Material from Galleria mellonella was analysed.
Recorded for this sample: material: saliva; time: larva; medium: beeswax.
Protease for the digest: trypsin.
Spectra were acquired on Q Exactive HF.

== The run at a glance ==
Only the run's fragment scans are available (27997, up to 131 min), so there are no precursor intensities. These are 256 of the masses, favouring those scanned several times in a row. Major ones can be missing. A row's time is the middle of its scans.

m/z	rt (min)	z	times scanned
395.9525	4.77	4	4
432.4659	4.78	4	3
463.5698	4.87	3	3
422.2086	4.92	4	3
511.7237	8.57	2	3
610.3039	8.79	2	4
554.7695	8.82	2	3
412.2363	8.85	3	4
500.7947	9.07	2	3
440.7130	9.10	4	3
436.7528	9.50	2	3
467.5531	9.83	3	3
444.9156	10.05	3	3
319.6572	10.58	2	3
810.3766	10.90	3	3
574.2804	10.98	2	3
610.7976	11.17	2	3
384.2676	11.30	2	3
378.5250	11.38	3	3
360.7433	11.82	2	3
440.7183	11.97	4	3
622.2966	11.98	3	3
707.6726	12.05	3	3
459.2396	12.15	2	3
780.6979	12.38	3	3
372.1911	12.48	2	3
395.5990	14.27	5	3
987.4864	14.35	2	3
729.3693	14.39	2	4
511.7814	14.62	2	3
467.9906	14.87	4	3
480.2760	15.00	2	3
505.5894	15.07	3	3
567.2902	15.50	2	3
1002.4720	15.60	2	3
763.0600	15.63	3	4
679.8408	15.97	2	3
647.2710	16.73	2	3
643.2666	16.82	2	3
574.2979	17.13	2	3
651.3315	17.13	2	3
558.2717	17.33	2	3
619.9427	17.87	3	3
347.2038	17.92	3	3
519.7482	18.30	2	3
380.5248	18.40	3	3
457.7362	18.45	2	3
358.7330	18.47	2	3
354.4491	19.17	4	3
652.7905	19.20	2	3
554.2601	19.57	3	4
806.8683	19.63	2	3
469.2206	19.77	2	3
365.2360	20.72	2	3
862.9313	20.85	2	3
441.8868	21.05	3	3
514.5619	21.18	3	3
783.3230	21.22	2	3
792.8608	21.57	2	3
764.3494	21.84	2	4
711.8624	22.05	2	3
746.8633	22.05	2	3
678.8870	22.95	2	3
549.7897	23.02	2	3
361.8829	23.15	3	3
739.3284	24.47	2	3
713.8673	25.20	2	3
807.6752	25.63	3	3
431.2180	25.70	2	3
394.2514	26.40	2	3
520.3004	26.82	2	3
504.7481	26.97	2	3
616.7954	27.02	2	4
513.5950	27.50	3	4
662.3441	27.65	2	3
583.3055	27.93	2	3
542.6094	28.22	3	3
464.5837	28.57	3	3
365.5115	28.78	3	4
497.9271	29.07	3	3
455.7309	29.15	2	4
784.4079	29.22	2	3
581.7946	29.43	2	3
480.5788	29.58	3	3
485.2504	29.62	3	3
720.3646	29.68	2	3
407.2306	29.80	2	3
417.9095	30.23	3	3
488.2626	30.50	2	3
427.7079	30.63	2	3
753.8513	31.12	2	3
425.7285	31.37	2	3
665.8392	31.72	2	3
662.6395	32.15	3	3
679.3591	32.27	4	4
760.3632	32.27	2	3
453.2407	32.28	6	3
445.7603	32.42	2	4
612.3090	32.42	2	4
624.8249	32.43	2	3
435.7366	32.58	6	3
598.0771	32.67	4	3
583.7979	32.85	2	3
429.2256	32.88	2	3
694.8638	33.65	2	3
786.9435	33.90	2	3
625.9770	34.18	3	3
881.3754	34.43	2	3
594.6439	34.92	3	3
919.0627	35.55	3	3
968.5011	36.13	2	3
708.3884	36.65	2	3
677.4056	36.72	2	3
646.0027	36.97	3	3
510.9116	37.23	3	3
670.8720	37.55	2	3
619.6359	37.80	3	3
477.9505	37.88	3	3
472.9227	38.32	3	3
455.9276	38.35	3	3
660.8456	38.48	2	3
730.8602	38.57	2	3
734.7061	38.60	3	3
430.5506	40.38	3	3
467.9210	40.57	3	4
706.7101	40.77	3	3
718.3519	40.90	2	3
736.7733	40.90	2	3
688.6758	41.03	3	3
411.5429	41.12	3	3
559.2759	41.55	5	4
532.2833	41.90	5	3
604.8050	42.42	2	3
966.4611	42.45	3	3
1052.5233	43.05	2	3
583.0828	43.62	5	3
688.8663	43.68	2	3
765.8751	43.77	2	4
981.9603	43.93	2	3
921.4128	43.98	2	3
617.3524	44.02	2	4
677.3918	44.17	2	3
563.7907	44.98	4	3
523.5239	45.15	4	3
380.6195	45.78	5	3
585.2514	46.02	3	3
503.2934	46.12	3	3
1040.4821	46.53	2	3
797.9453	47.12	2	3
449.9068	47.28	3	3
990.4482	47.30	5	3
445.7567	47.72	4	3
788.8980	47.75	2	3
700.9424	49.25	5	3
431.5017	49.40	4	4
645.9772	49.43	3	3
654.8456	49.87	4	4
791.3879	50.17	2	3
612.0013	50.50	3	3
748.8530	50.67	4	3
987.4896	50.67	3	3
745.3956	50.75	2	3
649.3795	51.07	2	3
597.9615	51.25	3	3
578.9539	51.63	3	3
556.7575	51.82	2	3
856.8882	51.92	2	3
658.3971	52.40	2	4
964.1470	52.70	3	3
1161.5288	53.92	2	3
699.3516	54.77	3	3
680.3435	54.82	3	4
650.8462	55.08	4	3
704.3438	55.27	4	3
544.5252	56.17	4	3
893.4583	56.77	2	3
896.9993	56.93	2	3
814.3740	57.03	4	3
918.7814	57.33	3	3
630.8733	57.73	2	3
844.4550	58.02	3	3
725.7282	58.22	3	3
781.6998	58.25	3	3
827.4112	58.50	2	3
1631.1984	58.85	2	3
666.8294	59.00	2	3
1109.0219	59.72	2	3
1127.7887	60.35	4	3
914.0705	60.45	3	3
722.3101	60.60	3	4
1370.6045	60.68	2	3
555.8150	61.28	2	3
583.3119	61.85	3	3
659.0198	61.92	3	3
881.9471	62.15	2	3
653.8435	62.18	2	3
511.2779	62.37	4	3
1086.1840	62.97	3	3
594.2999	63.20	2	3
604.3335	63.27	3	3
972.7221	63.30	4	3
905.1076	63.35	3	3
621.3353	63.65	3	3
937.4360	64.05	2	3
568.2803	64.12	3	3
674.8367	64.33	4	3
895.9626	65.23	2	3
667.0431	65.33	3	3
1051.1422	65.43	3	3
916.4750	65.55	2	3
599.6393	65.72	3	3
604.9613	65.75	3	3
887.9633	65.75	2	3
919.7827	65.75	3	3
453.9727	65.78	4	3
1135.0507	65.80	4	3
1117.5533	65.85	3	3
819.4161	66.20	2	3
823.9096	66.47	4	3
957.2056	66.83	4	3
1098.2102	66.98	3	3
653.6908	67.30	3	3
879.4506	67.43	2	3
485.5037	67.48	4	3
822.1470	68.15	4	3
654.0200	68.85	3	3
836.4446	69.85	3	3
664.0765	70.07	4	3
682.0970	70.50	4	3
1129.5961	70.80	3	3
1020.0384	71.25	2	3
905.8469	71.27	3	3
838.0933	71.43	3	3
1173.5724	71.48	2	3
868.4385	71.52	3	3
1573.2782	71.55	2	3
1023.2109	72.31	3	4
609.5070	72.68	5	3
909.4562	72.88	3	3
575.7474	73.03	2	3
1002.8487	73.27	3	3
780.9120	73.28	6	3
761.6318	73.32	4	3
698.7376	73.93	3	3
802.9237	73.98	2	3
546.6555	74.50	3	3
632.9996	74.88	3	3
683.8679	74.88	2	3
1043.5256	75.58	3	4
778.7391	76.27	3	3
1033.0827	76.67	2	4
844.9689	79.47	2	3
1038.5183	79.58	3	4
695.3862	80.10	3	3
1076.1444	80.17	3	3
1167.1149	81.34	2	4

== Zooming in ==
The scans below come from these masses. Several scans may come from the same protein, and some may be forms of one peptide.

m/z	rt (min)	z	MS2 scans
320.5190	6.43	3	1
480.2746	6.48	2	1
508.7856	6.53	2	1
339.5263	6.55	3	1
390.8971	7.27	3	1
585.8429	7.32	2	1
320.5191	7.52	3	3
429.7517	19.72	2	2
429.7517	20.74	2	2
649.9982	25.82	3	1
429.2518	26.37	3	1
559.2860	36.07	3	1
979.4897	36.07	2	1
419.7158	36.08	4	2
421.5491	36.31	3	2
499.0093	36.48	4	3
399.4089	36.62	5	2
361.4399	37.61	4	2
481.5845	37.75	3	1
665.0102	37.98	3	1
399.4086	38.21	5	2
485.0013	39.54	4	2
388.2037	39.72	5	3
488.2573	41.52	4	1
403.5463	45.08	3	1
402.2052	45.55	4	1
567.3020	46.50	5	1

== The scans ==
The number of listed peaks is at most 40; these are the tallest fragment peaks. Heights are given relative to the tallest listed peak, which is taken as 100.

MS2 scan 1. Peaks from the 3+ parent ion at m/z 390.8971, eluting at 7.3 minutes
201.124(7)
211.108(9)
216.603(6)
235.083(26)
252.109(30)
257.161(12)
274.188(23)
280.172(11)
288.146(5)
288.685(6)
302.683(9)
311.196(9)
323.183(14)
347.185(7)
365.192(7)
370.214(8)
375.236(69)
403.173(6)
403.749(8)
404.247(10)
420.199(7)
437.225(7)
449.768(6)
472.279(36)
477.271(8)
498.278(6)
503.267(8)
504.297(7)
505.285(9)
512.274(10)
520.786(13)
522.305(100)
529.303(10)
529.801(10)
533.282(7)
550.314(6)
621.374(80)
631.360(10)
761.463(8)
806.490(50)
Best hit: LNHK[Carbamidomethyl]VFTVR
ID confidence: favoured
Also possible: none
Peaks accounted for:
mz,ion
274.188,y2
375.236,y3
522.305,y4
621.374,y5
806.490,y6
403.749,y6++
472.279,y7++
529.303,y8++
365.192,b3
550.314,b4
257.161,y2-NH3
504.297,y4-H2O
520.786,y8-NH3++
211.108,b2-NH3
347.185,b3-H2O
533.282,b4-NH3
201.124,internal TV
252.109,internal NH
323.183,internal HK[Carbamidomethyl]
437.225,internal NHK[Carbamidomethyl]
529.801,y8++ 13C

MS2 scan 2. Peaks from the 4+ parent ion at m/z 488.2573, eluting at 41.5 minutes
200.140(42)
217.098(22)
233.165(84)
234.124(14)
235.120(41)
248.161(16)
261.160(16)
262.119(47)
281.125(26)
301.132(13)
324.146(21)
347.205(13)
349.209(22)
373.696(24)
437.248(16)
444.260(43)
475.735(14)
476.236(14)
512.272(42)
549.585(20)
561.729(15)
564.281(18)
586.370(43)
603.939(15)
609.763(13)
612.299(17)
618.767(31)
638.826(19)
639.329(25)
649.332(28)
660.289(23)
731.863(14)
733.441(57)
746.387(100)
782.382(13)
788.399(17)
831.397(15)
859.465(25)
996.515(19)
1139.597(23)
Best hit: LFNLWHE[Methyl]HLPHYTTK
ID confidence: probable
Also possible: none
Peaks accounted for:
mz,ion
248.161,y2
349.209,y3
512.272,y4
649.332,y5
746.387,y6
373.696,y6++
859.465,y7
638.826,y10++
731.863,y11++
261.160,b2
233.165,a2
347.205,a3
234.124,internal FN-CO
235.120,internal PH
262.119,internal FN
281.125,internal HE[Methyl]
301.132,internal HY
324.146,internal WH
639.329,y10++ 13C

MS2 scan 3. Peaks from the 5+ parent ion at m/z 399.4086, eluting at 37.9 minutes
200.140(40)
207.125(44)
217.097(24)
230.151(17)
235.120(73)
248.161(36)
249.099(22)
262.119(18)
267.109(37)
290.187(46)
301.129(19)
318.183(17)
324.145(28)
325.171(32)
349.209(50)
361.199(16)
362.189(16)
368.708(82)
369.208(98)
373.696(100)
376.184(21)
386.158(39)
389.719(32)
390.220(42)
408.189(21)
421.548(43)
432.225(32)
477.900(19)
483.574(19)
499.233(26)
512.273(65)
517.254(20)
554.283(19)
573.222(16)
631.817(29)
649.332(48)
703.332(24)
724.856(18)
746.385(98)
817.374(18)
Relative to scan 2, the neutral mass is about 43.01 Da heavier. Recurring here: scan 2's y2, y3, y4, y5, y6 and y6++.
Best hit: [Carbamidomethyl]-LFNLWHEHLPHYTTK
ID confidence: favoured
Also possible: none
Peaks accounted for:
mz,ion
248.161,y2
349.209,y3
512.273,y4
649.332,y5
325.171,y5++
746.385,y6
373.696,y6++
631.817,y10++
421.548,y10+++
724.856,y11++
483.574,y11+++
318.183,b2
432.225,b3
230.151,y2-H2O
554.283,y9-H2O++
290.187,a2
207.125,internal PH-CO
235.120,internal PH
249.099,internal HE-H2O
262.119,internal FN
267.109,internal HE
301.129,internal HY
324.145,internal WH
499.233,internal PHYT
517.254,internal HEHL

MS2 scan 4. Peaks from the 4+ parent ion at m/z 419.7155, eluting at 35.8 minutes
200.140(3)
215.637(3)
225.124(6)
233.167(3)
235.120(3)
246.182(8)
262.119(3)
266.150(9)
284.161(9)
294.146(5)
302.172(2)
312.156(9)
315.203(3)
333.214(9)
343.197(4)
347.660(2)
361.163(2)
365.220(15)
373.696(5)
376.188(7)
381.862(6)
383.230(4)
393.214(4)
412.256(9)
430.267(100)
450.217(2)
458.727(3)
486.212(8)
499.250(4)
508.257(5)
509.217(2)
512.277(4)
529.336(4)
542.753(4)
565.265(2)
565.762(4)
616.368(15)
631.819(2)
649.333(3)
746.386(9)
Relative to scan 2, the neutral mass is about 274.17 Da lighter. Shared peaks include scan 2's y4, y5, y6 and y6++.
Best hit: NLWHEHLPHYTTK
ID confidence: probable
Also possible: none
Peaks accounted for:
mz,ion
512.277,y4
649.333,y5
746.386,y6
373.696,y6++
631.819,y10++
200.140,a2

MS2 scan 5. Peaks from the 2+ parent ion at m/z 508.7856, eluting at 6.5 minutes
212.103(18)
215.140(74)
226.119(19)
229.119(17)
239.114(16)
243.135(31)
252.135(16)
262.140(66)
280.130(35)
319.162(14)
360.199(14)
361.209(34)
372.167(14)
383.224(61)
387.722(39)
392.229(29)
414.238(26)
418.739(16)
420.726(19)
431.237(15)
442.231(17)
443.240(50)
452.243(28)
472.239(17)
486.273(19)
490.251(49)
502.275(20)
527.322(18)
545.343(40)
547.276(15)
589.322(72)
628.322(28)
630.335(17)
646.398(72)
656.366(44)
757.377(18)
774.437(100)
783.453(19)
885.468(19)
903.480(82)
Best hit: IEK[Carbamidomethyl]VEVDK
ID confidence: favoured
Also possible: none
Peaks accounted for:
mz,ion
262.140,y2
361.209,y3
490.251,y4
589.322,y5
774.437,y6
387.722,y6++
903.480,y7
452.243,y7++
243.135,b2
527.322,b4
656.366,b5
472.239,y4-H2O
885.468,y7-H2O
443.240,y7-H2O++
215.140,a2
229.119,internal VE
414.238,internal EK[Carbamidomethyl]V

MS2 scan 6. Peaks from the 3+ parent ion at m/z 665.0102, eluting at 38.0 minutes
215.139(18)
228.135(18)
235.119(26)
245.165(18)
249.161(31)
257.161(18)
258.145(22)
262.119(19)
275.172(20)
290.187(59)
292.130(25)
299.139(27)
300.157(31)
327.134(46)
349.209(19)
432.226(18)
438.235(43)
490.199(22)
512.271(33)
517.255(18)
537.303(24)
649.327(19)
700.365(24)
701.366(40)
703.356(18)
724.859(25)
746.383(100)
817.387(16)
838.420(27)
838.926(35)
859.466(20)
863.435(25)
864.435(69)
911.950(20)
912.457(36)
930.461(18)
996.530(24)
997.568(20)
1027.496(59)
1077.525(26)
Compared with scan 2, this peptide measures about 43.01 Da heavier. The peaks in common include that scan's y3, y4, y5, y6 and y7.
Best hit: [Carbamidomethyl]-LFNLWHEHLPHYTTK
ID confidence: probable
Also possible: none
Peaks accounted for:
mz,ion
349.209,y3
512.271,y4
649.327,y5
746.383,y6
859.466,y7
996.530,y8
724.859,y11++
838.420,y13++
911.950,y14++
432.226,b3
864.435,b13-H2O++
290.187,a2
517.255,internal HEHL
838.926,y13++ 13C
912.457,y14++ 13C

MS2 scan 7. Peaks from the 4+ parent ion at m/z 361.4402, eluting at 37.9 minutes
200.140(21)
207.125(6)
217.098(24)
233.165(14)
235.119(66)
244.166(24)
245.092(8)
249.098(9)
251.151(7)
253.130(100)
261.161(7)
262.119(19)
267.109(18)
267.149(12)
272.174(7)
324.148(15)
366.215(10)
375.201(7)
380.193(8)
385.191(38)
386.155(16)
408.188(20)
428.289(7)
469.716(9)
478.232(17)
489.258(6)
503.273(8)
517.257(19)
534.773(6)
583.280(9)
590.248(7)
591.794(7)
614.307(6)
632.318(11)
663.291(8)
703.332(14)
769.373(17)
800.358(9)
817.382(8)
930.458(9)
Against scan 2, this peptide measures about 507.27 Da lighter. Recurring here: that scan's b2. Moved by the same mass, divided by the ion's charge: that scan's y10++ to 385.191 (y6++ here), y11++ to 478.232 (y7++ here).
Best hit: LFNLWHEHLPH
ID confidence: secure
Also possible: none
Peaks accounted for:
mz,ion
253.130,y2
366.215,y3
503.273,y4
632.318,y5
769.373,y6
385.191,y6++
478.232,y7++
534.773,y8++
591.794,y9++
261.161,b2
375.201,b3
235.119,y2-H2O
614.307,y5-H2O
583.280,y9-NH3++
233.165,a2
249.098,internal HE-H2O
251.151,internal HL
262.119,internal FN
267.109,internal HE
324.148,internal WH
380.193,internal EHL
590.248,internal WHEH

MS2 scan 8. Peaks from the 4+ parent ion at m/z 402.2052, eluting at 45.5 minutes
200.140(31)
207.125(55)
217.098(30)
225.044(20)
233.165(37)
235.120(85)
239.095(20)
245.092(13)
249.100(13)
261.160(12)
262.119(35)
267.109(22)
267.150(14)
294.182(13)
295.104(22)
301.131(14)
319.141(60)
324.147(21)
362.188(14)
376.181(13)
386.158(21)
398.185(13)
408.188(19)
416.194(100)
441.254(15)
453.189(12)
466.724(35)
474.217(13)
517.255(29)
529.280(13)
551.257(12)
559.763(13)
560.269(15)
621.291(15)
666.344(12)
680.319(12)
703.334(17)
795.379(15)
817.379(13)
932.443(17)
Relative to scan 7, the neutral mass is about 163.06 Da heavier. Recurring here: that scan's b2. Shifted by that mass: scan 7's y2 to 416.194 (y3 here), y3 to 529.280 (y4 here), y4 to 666.344 (y5 here), y5 to 795.379 (y6 here), y6 to 932.443 (y7 here).
Best hit: LFNLWHEHLPHY
ID confidence: secure
Also possible: none
Peaks accounted for:
mz,ion
319.141,y2
416.194,y3
529.280,y4
666.344,y5
795.379,y6
932.443,y7
466.724,y7++
559.763,y8++
261.160,b2
301.131,y2-H2O
398.185,y3-H2O
233.165,a2
453.189,internal WHE
517.255,internal HEHL
560.269,y8++ 13C

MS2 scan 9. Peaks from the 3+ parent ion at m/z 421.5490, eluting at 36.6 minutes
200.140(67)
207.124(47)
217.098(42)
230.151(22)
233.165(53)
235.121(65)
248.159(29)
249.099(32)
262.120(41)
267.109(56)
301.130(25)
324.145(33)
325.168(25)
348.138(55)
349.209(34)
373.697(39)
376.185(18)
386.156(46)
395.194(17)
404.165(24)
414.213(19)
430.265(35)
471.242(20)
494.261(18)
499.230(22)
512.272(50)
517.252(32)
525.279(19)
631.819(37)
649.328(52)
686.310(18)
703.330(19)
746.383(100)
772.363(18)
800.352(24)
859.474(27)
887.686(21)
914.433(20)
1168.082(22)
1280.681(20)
Relative to scan 4, this peptide measures about 413.21 Da lighter. Shared peaks include that scan's y4, y5, y6 and y6++.
Best hit: HEHLPHYTTK
ID confidence: secure
Also possible: none
Peaks accounted for:
mz,ion
248.159,y2
349.209,y3
512.272,y4
649.328,y5
325.168,y5++
746.383,y6
373.697,y6++
859.474,y7
267.109,b2
404.165,b3
517.252,b4
376.185,b6++
914.433,b7
230.151,y2-H2O
494.261,y4-H2O
249.099,b2-H2O
386.156,b3-H2O
499.230,b8-H2O++
631.819,parent++
207.124,internal PH-CO
235.121,internal PH
301.130,internal HY

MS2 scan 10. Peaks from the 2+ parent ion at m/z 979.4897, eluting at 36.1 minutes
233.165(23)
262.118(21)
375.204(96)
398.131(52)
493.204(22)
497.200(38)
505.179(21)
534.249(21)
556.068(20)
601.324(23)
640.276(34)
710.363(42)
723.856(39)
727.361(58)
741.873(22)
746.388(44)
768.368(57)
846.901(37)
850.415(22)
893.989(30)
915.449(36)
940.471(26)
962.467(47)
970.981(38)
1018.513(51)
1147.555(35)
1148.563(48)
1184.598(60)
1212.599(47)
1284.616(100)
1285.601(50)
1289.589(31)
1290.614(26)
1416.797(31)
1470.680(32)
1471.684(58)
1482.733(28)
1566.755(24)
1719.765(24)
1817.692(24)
Best hit: none found

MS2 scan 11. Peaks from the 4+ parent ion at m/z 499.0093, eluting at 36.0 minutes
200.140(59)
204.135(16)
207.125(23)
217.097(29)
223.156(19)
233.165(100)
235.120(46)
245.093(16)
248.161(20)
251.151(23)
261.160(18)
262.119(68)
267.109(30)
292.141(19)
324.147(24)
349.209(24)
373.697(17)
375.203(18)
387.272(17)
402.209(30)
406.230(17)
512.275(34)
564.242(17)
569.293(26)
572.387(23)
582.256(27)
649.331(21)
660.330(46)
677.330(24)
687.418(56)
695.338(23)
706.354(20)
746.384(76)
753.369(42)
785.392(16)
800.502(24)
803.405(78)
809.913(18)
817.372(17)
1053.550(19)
Best hit: LFNLWHEHLPH[Carbamidomethyl]YTTK
ID confidence: uncertain
Also possible: LFNLWHEH[Carbamidomethyl]LPHYTTK - outside chance
Peaks accounted for under the best match:
mz,ion
248.161,y2
349.209,y3
512.275,y4
706.354,y5
803.405,y6
402.209,y6++
1053.550,y8
660.330,y10++
753.369,y11++
809.913,y12++
261.160,b2
375.203,b3
785.392,y6-H2O
233.165,a2

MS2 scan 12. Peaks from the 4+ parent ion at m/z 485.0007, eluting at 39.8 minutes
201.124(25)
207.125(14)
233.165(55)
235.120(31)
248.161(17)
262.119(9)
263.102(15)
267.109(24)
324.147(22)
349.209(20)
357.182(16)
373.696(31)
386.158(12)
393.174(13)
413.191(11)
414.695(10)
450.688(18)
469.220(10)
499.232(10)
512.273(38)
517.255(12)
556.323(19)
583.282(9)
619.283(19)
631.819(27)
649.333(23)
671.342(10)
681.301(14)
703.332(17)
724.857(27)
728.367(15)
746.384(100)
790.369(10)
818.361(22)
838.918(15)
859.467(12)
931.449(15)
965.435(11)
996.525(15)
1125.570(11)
Relative to scan 6, the neutral mass is about 56.04 Da lighter. Shared peaks include that scan's y3, y4, y5, y6, y7, y8 and y11++.
Best hit: LFN[Deamidated]LWHEHLPHYTTK
ID confidence: probable
Also possible: none
Peaks accounted for:
mz,ion
248.161,y2
349.209,y3
512.273,y4
649.333,y5
746.384,y6
373.696,y6++
859.467,y7
996.525,y8
1125.570,y9
631.819,y10++
724.857,y11++
838.918,y13++
728.367,y6-H2O
233.165,a2
207.125,internal PH-CO
235.120,internal PH
263.102,internal FN[Deamidated]
267.109,internal HE
324.147,internal WH
499.232,internal PHYT
517.255,internal HEHL

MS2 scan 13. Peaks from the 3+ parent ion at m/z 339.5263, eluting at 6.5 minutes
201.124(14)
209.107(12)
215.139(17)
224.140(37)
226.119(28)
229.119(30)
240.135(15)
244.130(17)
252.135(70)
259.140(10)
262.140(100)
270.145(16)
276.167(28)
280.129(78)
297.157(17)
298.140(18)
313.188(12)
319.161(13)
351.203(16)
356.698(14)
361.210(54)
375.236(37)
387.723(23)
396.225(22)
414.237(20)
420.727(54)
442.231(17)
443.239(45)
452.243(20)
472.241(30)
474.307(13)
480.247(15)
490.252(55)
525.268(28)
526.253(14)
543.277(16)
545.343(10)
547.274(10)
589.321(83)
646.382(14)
Best hit: IEK[Carbamidomethyl]VEVDK
ID confidence: favoured
Also possible: none
Peaks accounted for:
mz,ion
262.140,y2
361.210,y3
490.252,y4
589.321,y5
387.723,y6++
452.243,y7++
244.130,y2-H2O
472.241,y4-H2O
443.239,y7-H2O++
215.139,a2
396.225,internal EK[Carbamidomethyl]V-H2O
414.237,internal EK[Carbamidomethyl]V
543.277,internal EK[Carbamidomethyl]VE

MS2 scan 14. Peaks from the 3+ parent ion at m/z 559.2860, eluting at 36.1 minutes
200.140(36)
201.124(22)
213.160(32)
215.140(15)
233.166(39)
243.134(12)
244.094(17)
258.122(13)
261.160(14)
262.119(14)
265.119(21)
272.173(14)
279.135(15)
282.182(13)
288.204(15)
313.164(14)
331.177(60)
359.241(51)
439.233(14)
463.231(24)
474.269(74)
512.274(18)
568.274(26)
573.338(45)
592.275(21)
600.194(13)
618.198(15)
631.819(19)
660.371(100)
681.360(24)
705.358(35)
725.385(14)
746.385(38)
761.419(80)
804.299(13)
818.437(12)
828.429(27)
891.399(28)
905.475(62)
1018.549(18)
The same neutral mass as scan 4, at another charge and at about the same time. Shared peaks include that scan's y4, y6 and y10++.
Best hit: NLWHEHLPHYTTK
ID confidence: favoured
Also possible: none
Peaks accounted for:
mz,ion
512.274,y4
746.385,y6
631.819,y10++
200.140,a2

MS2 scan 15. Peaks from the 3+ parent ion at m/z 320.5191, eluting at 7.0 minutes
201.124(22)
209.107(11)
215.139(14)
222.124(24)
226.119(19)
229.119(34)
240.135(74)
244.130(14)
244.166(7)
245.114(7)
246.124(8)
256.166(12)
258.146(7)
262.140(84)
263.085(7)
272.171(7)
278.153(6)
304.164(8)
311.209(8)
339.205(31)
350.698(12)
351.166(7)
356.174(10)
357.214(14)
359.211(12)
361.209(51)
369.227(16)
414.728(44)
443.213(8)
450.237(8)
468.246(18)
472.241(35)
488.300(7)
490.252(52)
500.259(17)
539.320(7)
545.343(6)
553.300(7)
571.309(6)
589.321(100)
Best hit: IEKVEVDK
ID confidence: secure
Also possible: none
Peaks accounted for:
mz,ion
262.140,y2
361.209,y3
490.252,y4
589.321,y5
359.211,y6++
244.130,y2-H2O
245.114,y2-NH3
472.241,y4-H2O
571.309,y5-H2O
350.698,y6-NH3++
414.728,y7-H2O++
215.139,a2
201.124,internal VE-CO
229.119,internal VE
240.135,internal EK-H2O
258.146,internal EK
339.205,internal EKV-H2O
357.214,internal EKV
443.213,internal VEVD

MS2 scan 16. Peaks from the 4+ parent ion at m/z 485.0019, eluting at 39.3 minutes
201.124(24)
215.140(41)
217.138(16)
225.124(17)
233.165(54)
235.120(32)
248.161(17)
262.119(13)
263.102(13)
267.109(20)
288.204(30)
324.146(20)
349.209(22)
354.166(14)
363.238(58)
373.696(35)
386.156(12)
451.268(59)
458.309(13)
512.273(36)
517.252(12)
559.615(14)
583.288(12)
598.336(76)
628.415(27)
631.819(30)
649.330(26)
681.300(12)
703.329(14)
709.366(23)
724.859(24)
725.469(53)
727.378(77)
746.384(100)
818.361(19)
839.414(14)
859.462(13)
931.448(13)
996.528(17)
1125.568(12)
Best hit: LFNLWHEHLPHYTTK via the M+1 peak
ID confidence: uncertain
Also possible: LFN[Deamidated]LWHEHLPHYTTK - outside chance
Peaks accounted for under the best match:
mz,ion
248.161,y2
349.209,y3
512.273,y4
649.330,y5
746.384,y6
373.696,y6++
859.462,y7
996.528,y8
1125.568,y9
631.819,y10++
724.859,y11++
233.165,a2
517.252,internal HEHL

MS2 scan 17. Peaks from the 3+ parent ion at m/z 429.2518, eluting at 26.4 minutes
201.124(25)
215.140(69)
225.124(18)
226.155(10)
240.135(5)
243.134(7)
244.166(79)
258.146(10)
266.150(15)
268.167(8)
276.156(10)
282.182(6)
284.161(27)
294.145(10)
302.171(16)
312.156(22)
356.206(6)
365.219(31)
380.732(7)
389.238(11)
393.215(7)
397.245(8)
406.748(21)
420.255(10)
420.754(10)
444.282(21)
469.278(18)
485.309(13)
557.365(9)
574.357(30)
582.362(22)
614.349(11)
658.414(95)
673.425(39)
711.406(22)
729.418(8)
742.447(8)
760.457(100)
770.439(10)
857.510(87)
Best hit: ELSVPSVK[Carbamidomethyl]IEK
ID confidence: probable
Also possible: none
Peaks accounted for:
mz,ion
276.156,y2
389.238,y3
574.357,y4
673.425,y5
760.457,y6
380.732,y6++
857.510,y7
243.134,b2
258.146,y2-H2O
742.447,y6-H2O
420.255,y7-H2O++
225.124,b2-H2O
312.156,b3-H2O
215.140,a2
302.171,a3
201.124,internal LS
266.150,internal SVP-H2O
284.161,internal SVP
397.245,internal LSVP
469.278,internal PSVK[Carbamidomethyl]
485.309,internal SVK[Carbamidomethyl]I
582.362,internal PSVK[Carbamidomethyl]I
711.406,internal PSVK[Carbamidomethyl]IE
420.754,y7-H2O++ 13C

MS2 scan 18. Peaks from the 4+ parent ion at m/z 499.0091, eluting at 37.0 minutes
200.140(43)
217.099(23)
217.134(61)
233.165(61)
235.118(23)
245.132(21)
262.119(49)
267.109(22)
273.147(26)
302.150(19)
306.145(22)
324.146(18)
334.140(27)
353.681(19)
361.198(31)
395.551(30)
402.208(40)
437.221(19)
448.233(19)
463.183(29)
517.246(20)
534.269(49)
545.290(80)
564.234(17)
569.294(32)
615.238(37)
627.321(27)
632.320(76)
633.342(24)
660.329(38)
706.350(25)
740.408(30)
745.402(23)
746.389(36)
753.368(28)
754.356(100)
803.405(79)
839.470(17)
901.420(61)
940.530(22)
Best hit: LFNLWHEHLPHYTTK[Carbamidomethyl]
ID confidence: outside chance
Also possible: LFNLWHEHLPH[Carbamidomethyl]YTTK - outside chance
Peaks accounted for under the best match:
mz,ion
569.294,y4
706.350,y5
353.681,y5++
803.405,y6
402.208,y6++
660.329,y10++
753.368,y11++
627.321,y14+++
233.165,a2

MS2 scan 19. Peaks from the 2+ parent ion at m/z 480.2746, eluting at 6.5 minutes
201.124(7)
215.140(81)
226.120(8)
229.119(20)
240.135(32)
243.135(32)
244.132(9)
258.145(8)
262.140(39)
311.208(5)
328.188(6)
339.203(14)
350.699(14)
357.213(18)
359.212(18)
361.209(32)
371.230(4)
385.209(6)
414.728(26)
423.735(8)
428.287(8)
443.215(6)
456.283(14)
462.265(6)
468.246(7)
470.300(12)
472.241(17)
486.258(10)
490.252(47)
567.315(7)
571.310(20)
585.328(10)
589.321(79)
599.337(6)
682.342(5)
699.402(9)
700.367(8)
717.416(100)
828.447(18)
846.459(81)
Same neutral mass as scan 15, in a different charge state. Shared peaks include scan 15's y2, y3, y4, y5 and y6++.
Best hit: IEKVEVDK
ID confidence: secure
Also possible: none
Peaks accounted for:
mz,ion
262.140,y2
361.209,y3
490.252,y4
589.321,y5
717.416,y6
359.212,y6++
846.459,y7
423.735,y7++
243.135,b2
371.230,b3
470.300,b4
599.337,b5
244.132,y2-H2O
472.241,y4-H2O
571.310,y5-H2O
699.402,y6-H2O
350.699,y6-NH3++
828.447,y7-H2O
414.728,y7-H2O++
215.140,a2
201.124,internal VE-CO
229.119,internal VE
240.135,internal EK-H2O
258.145,internal EK
328.188,internal VEV
339.203,internal EKV-H2O
357.213,internal EKV
443.215,internal VEVD
456.283,internal KVEV
486.258,internal EKVE

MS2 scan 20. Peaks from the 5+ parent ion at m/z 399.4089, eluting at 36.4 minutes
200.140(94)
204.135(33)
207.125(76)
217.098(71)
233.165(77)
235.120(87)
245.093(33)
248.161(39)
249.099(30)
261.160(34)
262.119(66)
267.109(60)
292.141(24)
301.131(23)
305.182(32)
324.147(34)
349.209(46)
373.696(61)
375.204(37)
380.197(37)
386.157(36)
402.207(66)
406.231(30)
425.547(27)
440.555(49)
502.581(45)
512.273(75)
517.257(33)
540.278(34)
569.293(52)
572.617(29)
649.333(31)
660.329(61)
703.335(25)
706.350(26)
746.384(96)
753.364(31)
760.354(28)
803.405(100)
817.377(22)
Best hit: LFNLWHEHLPHYTTK[Carbamidomethyl]
ID confidence: outside chance
Also possible: LFNLWHEHLPH[Carbamidomethyl]YTTK - outside chance; LFNLWH[Carbamidomethyl]EHLPHYTTK - outside chance; LFNLWHEH[Carbamidomethyl]LPHYTTK - outside chance
Peaks accounted for under the best match:
mz,ion
204.135,y1
305.182,y2
406.231,y3
569.293,y4
706.350,y5
803.405,y6
402.207,y6++
660.329,y10++
440.555,y10+++
753.364,y11++
502.581,y11+++
540.278,y12+++
261.160,b2
375.204,b3
233.165,a2

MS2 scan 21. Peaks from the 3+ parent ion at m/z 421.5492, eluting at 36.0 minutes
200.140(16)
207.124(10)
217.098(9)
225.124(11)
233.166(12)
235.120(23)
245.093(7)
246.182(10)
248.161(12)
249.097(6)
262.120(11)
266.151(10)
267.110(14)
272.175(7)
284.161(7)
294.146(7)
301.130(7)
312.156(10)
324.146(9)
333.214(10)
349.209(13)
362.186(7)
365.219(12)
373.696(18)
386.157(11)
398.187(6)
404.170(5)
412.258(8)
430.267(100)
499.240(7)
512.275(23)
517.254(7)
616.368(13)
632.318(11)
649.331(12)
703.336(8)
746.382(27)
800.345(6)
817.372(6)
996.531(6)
Same precursor as scan 9. Shared peaks include that scan's b3, b4, y2, y3, y4, y5, y6 and y6++.
Best hit: HEHLPHYTTK
ID confidence: secure
Also possible: none
Peaks accounted for:
mz,ion
248.161,y2
349.209,y3
512.275,y4
649.331,y5
746.382,y6
373.696,y6++
996.531,y8
267.110,b2
404.170,b3
517.254,b4
249.097,b2-H2O
386.157,b3-H2O
499.240,b4-H2O
398.187,internal PHY

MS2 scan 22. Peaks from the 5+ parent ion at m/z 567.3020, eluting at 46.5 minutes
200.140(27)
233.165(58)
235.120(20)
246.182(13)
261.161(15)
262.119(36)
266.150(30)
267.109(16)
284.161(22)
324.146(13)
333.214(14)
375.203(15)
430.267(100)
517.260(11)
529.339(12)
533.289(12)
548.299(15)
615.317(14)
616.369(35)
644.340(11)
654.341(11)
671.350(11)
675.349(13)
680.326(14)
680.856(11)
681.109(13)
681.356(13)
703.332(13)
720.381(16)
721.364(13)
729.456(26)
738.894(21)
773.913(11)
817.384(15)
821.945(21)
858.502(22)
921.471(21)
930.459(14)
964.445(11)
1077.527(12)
Best hit: LFNLWHEHLPHYTTK[Carbamidomethyl]ELSVPSVK
ID confidence: uncertain
Also possible: LFNLWHEHLPH[Carbamidomethyl]YTTKELSVPSVK - outside chance
Peaks accounted for under the best match:
mz,ion
246.182,y2
333.214,y3
430.267,y4
529.339,y5
616.369,y6
729.456,y7
858.502,y8
821.945,y14++
548.299,y14+++
720.381,y18+++
261.161,b2
375.203,b3
1077.527,b8
644.340,b10++
233.165,a2
235.120,internal PH
262.119,internal FN
266.150,internal SVP-H2O
267.109,internal HE
284.161,internal SVP
324.146,internal WH
517.260,internal TTK[Carbamidomethyl]E

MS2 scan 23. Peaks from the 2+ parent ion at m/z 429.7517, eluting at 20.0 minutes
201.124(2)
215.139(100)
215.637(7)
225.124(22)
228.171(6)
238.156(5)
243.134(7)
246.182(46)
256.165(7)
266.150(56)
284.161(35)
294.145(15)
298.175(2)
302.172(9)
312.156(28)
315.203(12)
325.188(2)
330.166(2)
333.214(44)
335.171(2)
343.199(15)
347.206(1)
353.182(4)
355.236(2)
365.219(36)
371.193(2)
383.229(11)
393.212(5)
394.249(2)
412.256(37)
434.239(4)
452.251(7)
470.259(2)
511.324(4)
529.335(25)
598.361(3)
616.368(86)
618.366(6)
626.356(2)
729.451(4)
Compared with scan 17, this peptide measures about 427.24 Da lighter. The peaks in common include that scan's b2. Moved by the same mass: scan 17's y5 to 246.182 (y2 here), y6 to 333.214 (y3 here).
Best hit: ELSVPSVK
ID confidence: secure
Also possible: none
Peaks accounted for:
mz,ion
246.182,y2
333.214,y3
215.637,y4++
529.335,y5
616.368,y6
729.451,y7
243.134,b2
330.166,b3
228.171,y2-H2O
315.203,y3-H2O
412.256,y4-H2O
511.324,y5-H2O
256.165,y5-H2O++
598.361,y6-H2O
225.124,b2-H2O
312.156,b3-H2O
215.139,a2
302.172,a3
201.124,internal LS
266.150,internal SVP-H2O
284.161,internal SVP
371.193,internal SVPS
383.229,internal VPSV

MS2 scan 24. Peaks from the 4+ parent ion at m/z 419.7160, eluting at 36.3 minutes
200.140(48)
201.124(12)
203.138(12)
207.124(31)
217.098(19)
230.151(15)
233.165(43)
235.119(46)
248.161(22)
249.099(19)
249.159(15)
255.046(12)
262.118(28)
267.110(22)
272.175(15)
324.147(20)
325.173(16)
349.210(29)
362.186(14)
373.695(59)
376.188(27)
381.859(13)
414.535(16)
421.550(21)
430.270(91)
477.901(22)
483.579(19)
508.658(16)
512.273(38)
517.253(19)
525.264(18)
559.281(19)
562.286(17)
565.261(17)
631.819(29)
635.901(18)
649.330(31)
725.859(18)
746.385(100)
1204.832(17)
Same precursor as scan 4. The peaks in common include that scan's y4, y5, y6, y6++ and y10++.
Best hit: NLWHEHLPHYTTK
ID confidence: secure
Also possible: none
Peaks accounted for:
mz,ion
248.161,y2
349.210,y3
512.273,y4
649.330,y5
325.173,y5++
746.385,y6
373.695,y6++
631.819,y10++
421.550,y10+++
483.579,y11+++
230.151,y2-H2O
200.140,a2
559.281,parent+++
207.124,internal PH-CO
235.119,internal PH
249.099,internal HE-H2O
267.110,internal HE
324.147,internal WH
517.253,internal HEHL

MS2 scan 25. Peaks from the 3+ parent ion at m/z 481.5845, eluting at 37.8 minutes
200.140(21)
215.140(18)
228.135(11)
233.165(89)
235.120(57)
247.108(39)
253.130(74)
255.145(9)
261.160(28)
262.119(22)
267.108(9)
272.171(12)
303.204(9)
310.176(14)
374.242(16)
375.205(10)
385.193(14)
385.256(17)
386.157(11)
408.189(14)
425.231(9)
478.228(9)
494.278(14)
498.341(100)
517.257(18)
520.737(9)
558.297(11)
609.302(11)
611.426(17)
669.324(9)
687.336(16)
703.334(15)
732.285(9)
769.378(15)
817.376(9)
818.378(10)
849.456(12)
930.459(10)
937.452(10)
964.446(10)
The same neutral mass as scan 7, in a different charge state and at about the same time. The peaks in common include scan 7's b2, b3, y2, y6, y6++ and y7++.
Best hit: LFNLWHEHLPH
ID confidence: secure
Also possible: none
Peaks accounted for:
mz,ion
253.130,y2
769.378,y6
385.193,y6++
478.228,y7++
261.160,b2
375.205,b3
235.120,y2-H2O
937.452,y7-H2O
233.165,a2
517.257,internal HEHL

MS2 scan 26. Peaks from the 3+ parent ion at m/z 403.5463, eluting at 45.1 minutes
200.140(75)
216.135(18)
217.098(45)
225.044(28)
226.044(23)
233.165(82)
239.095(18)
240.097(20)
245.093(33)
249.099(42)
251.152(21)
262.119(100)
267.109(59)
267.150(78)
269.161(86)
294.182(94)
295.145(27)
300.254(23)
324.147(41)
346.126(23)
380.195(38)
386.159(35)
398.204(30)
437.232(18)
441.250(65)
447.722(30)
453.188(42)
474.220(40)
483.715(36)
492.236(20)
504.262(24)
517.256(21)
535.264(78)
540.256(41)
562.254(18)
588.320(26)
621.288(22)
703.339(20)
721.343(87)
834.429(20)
Relative to scan 7, the neutral mass is about 234.11 Da lighter. Shifted by that mass: that scan's y4 to 269.161 (y2 here), y5 to 398.204 (y3 here), y6 to 535.264 (y4 here).
Best hit: LFNLWHEHL
ID confidence: secure
Also possible: none
Peaks accounted for:
mz,ion
269.161,y2
398.204,y3
535.264,y4
721.343,y5
834.429,y6
251.152,y2-H2O
380.195,y3-H2O
517.256,y4-H2O
703.339,y5-H2O
233.165,a2
437.232,internal LWH
453.188,internal WHE

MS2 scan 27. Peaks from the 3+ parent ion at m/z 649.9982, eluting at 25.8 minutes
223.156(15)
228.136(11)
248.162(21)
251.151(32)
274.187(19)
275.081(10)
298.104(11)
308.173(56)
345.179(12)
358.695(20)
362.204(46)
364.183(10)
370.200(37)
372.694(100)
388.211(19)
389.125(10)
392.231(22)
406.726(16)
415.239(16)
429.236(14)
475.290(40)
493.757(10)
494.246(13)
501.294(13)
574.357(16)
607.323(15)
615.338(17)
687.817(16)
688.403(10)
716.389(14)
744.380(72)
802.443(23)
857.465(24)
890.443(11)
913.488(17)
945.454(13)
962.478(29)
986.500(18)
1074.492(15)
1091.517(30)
Best hit: HLHLNEIEC[Carbamidomethyl]NNVINTK
ID confidence: secure
Also possible: none
Peaks accounted for:
mz,ion
248.162,y2
362.204,y3
475.290,y4
574.357,y5
688.403,y6
802.443,y7
962.478,y8
1091.517,y9
251.151,b2
388.211,b3
501.294,b4
615.338,b5
308.173,b5++
744.380,b6
372.694,b6++
857.465,b7
429.236,b7++
986.500,b8
493.757,b8++
687.817,b11++
345.179,y3-NH3
945.454,y8-NH3
1074.492,y9-NH3
370.200,b3-H2O
364.183,b6-NH3++
223.156,a2
716.389,a6
228.136,internal LN
275.081,internal C[Carbamidomethyl]N
389.125,internal C[Carbamidomethyl]NN

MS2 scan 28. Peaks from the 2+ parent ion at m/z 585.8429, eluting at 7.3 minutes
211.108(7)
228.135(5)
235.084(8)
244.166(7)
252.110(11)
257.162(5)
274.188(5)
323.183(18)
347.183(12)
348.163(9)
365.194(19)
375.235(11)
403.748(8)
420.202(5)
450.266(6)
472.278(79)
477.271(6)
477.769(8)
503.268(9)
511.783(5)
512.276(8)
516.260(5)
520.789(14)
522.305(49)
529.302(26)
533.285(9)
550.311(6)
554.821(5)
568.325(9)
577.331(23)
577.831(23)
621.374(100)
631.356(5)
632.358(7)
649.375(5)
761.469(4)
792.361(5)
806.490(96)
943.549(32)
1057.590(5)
Best hit: LNHK[Carbamidomethyl]VFTVR
ID confidence: probable
Also possible: none
Peaks accounted for:
mz,ion
274.188,y2
375.235,y3
522.305,y4
621.374,y5
806.490,y6
403.748,y6++
943.549,y7
472.278,y7++
1057.590,y8
529.302,y8++
228.135,b2
365.194,b3
550.311,b4
649.375,b5
257.162,y2-NH3
520.789,y8-NH3++
211.108,b2-NH3
347.183,b3-H2O
533.285,b4-NH3
632.358,b5-NH3
577.331,parent-NH3++
252.110,internal NH
323.183,internal HK[Carbamidomethyl]
577.831,parent-NH3++ 13C

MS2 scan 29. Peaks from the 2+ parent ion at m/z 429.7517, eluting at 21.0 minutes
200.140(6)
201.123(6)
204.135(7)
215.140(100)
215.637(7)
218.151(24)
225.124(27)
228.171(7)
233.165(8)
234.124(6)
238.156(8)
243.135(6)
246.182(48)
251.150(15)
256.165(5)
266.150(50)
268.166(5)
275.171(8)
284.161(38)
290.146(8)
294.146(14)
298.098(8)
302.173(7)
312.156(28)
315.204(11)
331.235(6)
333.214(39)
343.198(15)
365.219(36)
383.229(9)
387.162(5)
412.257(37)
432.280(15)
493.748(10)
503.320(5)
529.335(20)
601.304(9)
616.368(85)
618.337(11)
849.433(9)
The same precursor as scan 23. The peaks in common include scan 23's b2, y2, y3, y4++, y5 and y6.
Best hit: ELSVPSVK
ID confidence: secure
Also possible: none
Peaks accounted for:
mz,ion
246.182,y2
333.214,y3
215.637,y4++
529.335,y5
616.368,y6
243.135,b2
228.171,y2-H2O
315.204,y3-H2O
412.257,y4-H2O
256.165,y5-H2O++
225.124,b2-H2O
312.156,b3-H2O
215.140,a2
302.173,a3
201.123,internal LS
266.150,internal SVP-H2O
284.161,internal SVP
383.229,internal VPSV

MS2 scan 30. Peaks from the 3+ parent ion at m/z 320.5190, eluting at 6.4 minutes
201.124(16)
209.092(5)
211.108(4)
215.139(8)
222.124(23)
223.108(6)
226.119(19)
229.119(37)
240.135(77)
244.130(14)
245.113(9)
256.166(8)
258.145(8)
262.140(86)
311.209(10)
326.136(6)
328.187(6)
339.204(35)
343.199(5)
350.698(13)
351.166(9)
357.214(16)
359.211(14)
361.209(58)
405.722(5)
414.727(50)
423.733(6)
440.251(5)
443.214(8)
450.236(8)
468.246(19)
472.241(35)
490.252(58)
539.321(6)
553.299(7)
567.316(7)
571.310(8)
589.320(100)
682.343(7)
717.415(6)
The same precursor as scan 15. Shared peaks include scan 15's y2, y3, y4, y5 and y6++.
Best hit: IEKVEVDK
ID confidence: secure
Also possible: none
Peaks accounted for:
mz,ion
262.140,y2
361.209,y3
490.252,y4
589.320,y5
717.415,y6
359.211,y6++
423.733,y7++
244.130,y2-H2O
245.113,y2-NH3
343.199,y3-H2O
472.241,y4-H2O
571.310,y5-H2O
350.698,y6-NH3++
414.727,y7-H2O++
215.139,a2
201.124,internal VE-CO
211.108,internal VE-H2O
229.119,internal VE
240.135,internal EK-H2O
258.145,internal EK
328.187,internal VEV
339.204,internal EKV-H2O
357.214,internal EKV
443.214,internal VEVD

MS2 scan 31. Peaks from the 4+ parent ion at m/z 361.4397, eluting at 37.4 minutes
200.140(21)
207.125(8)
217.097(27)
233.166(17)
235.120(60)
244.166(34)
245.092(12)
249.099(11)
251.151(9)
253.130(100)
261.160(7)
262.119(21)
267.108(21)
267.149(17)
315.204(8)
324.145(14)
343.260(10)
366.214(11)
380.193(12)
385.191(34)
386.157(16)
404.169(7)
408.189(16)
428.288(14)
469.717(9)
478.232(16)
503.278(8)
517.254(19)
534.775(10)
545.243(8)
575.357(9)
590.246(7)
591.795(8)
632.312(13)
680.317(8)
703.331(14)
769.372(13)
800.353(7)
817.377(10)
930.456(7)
The same neutral mass as scan 25, in a different charge state and at about the same time. Shared peaks include scan 25's b2, y2, y6, y6++ and y7++.
Best hit: LFNLWHEHLPH
ID confidence: secure
Also possible: none
Peaks accounted for:
mz,ion
253.130,y2
366.214,y3
503.278,y4
632.312,y5
769.372,y6
385.191,y6++
478.232,y7++
534.775,y8++
591.795,y9++
261.160,b2
235.120,y2-H2O
233.166,a2
380.193,internal EHL
386.157,internal HEH-H2O
404.169,internal HEH
517.254,internal HEHL
590.246,internal WHEH

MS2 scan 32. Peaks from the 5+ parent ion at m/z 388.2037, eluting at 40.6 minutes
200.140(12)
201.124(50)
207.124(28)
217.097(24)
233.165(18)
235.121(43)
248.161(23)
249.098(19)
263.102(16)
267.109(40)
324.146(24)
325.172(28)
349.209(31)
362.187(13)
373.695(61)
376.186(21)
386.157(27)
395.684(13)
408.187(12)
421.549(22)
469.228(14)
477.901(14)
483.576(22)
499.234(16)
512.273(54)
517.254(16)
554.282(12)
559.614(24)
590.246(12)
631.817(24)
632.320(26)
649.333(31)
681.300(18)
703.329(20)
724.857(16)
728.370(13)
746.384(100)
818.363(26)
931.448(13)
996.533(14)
Best hit: LFNLWHEHLPHYTTK via the M+1 peak
ID confidence: uncertain
Also possible: LFN[Deamidated]LWHEHLPHYTTK - outside chance
Peaks accounted for under the best match:
mz,ion
248.161,y2
349.209,y3
512.273,y4
649.333,y5
325.172,y5++
746.384,y6
373.695,y6++
996.533,y8
631.817,y10++
421.549,y10+++
724.857,y11++
483.576,y11+++
728.370,y6-H2O
554.282,y9-H2O++
233.165,a2
207.124,internal PH-CO
235.121,internal PH
249.098,internal HE-H2O
267.109,internal HE
324.146,internal WH
499.234,internal PHYT
517.254,internal HEHL
590.246,internal WHEH
632.320,y10++ 13C

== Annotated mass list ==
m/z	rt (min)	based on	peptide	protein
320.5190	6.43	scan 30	IEKVEVDK	Acidic juvenile hormone-suppressible protein 1 (A0ABM3N002)
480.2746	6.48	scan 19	IEKVEVDK	Acidic juvenile hormone-suppressible protein 1 (A0ABM3N002)
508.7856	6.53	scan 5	IEK[Carbamidomethyl]VEVDK (uncertain)	Acidic juvenile hormone-suppressible protein 1 (A0ABM3N002), if the peptide is right
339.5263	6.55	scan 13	IEK[Carbamidomethyl]VEVDK (uncertain)	Acidic juvenile hormone-suppressible protein 1 (A0ABM3N002), if the peptide is right
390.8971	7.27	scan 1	LNHK[Carbamidomethyl]VFTVR (uncertain)	Acidic juvenile hormone-suppressible protein 1 (A0ABM3N002), if the peptide is right
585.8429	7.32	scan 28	LNHK[Carbamidomethyl]VFTVR	Acidic juvenile hormone-suppressible protein 1 (A0ABM3N002)
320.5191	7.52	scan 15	IEKVEVDK	Acidic juvenile hormone-suppressible protein 1 (A0ABM3N002)
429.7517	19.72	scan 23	ELSVPSVK	Acidic juvenile hormone-suppressible protein 1 (A0ABM3N002)
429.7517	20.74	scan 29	ELSVPSVK	Acidic juvenile hormone-suppressible protein 1 (A0ABM3N002)
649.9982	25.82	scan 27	HLHLNEIEC[Carbamidomethyl]NNVINTK	Acidic juvenile hormone-suppressible protein 1 (A0ABM3N002)
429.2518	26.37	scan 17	ELSVPSVK[Carbamidomethyl]IEK	Acidic juvenile hormone-suppressible protein 1 (A0ABM3N002)
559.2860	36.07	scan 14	NLWHEHLPHYTTK (uncertain)	Acidic juvenile hormone-suppressible protein 1 (A0ABM3N002), if the peptide is right
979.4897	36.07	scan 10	not assigned	-
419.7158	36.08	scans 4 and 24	NLWHEHLPHYTTK	Acidic juvenile hormone-suppressible protein 1 (A0ABM3N002)
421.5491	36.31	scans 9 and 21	HEHLPHYTTK	Acidic juvenile hormone-suppressible protein 1 (A0ABM3N002)
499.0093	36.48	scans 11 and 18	LFNLWHEHLPH[Carbamidomethyl]YTTK (only a guess)	Acidic juvenile hormone-suppressible protein 1 (A0ABM3N002), if the peptide is right
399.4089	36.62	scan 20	LFNLWHEHLPHYTTK[Carbamidomethyl] (only a guess)	Acidic juvenile hormone-suppressible protein 1 (A0ABM3N002), if the peptide is right
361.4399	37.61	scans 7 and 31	LFNLWHEHLPH	Acidic juvenile hormone-suppressible protein 1 (A0ABM3N002)
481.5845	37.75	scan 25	LFNLWHEHLPH	Acidic juvenile hormone-suppressible protein 1 (A0ABM3N002)
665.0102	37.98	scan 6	[Carbamidomethyl]-LFNLWHEHLPHYTTK	Acidic juvenile hormone-suppressible protein 1 (A0ABM3N002)
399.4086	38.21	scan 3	[Carbamidomethyl]-LFNLWHEHLPHYTTK (uncertain)	Acidic juvenile hormone-suppressible protein 1 (A0ABM3N002), if the peptide is right
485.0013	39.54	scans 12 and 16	LFN[Deamidated]LWHEHLPHYTTK	Acidic juvenile hormone-suppressible protein 1 (A0ABM3N002)
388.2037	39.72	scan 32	LFNLWHEHLPHYTTK via the M+1 peak (uncertain)	Acidic juvenile hormone-suppressible protein 1 (A0ABM3N002)
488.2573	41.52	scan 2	LFNLWHE[Methyl]HLPHYTTK	Acidic juvenile hormone-suppressible protein 1 (A0ABM3N002)
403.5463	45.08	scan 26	LFNLWHEHL	Acidic juvenile hormone-suppressible protein 1 (A0ABM3N002)
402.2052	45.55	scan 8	LFNLWHEHLPHY	Acidic juvenile hormone-suppressible protein 1 (A0ABM3N002)
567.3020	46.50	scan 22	LFNLWHEHLPHYTTK[Carbamidomethyl]ELSVPSVK (only a guess)	Acidic juvenile hormone-suppressible protein 1 (A0ABM3N002), if the peptide is right

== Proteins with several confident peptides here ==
- Scans 2, 4, 6, 7, 8, 9, 12, 15, 16, 17, 19, 21, 23, 24, 25, 26, 27, 28, 29, 30, 31 and 32: 11 peptides of Acidic juvenile hormone-suppressible protein 1 (LOC113516266, A0ABM3N002). These scans cover residues 436-466, 481-496 and 505-513 of its 706 residues. Scans 1, 3, 5, 11, 13, 14, 18, 20 and 22 may belong here too.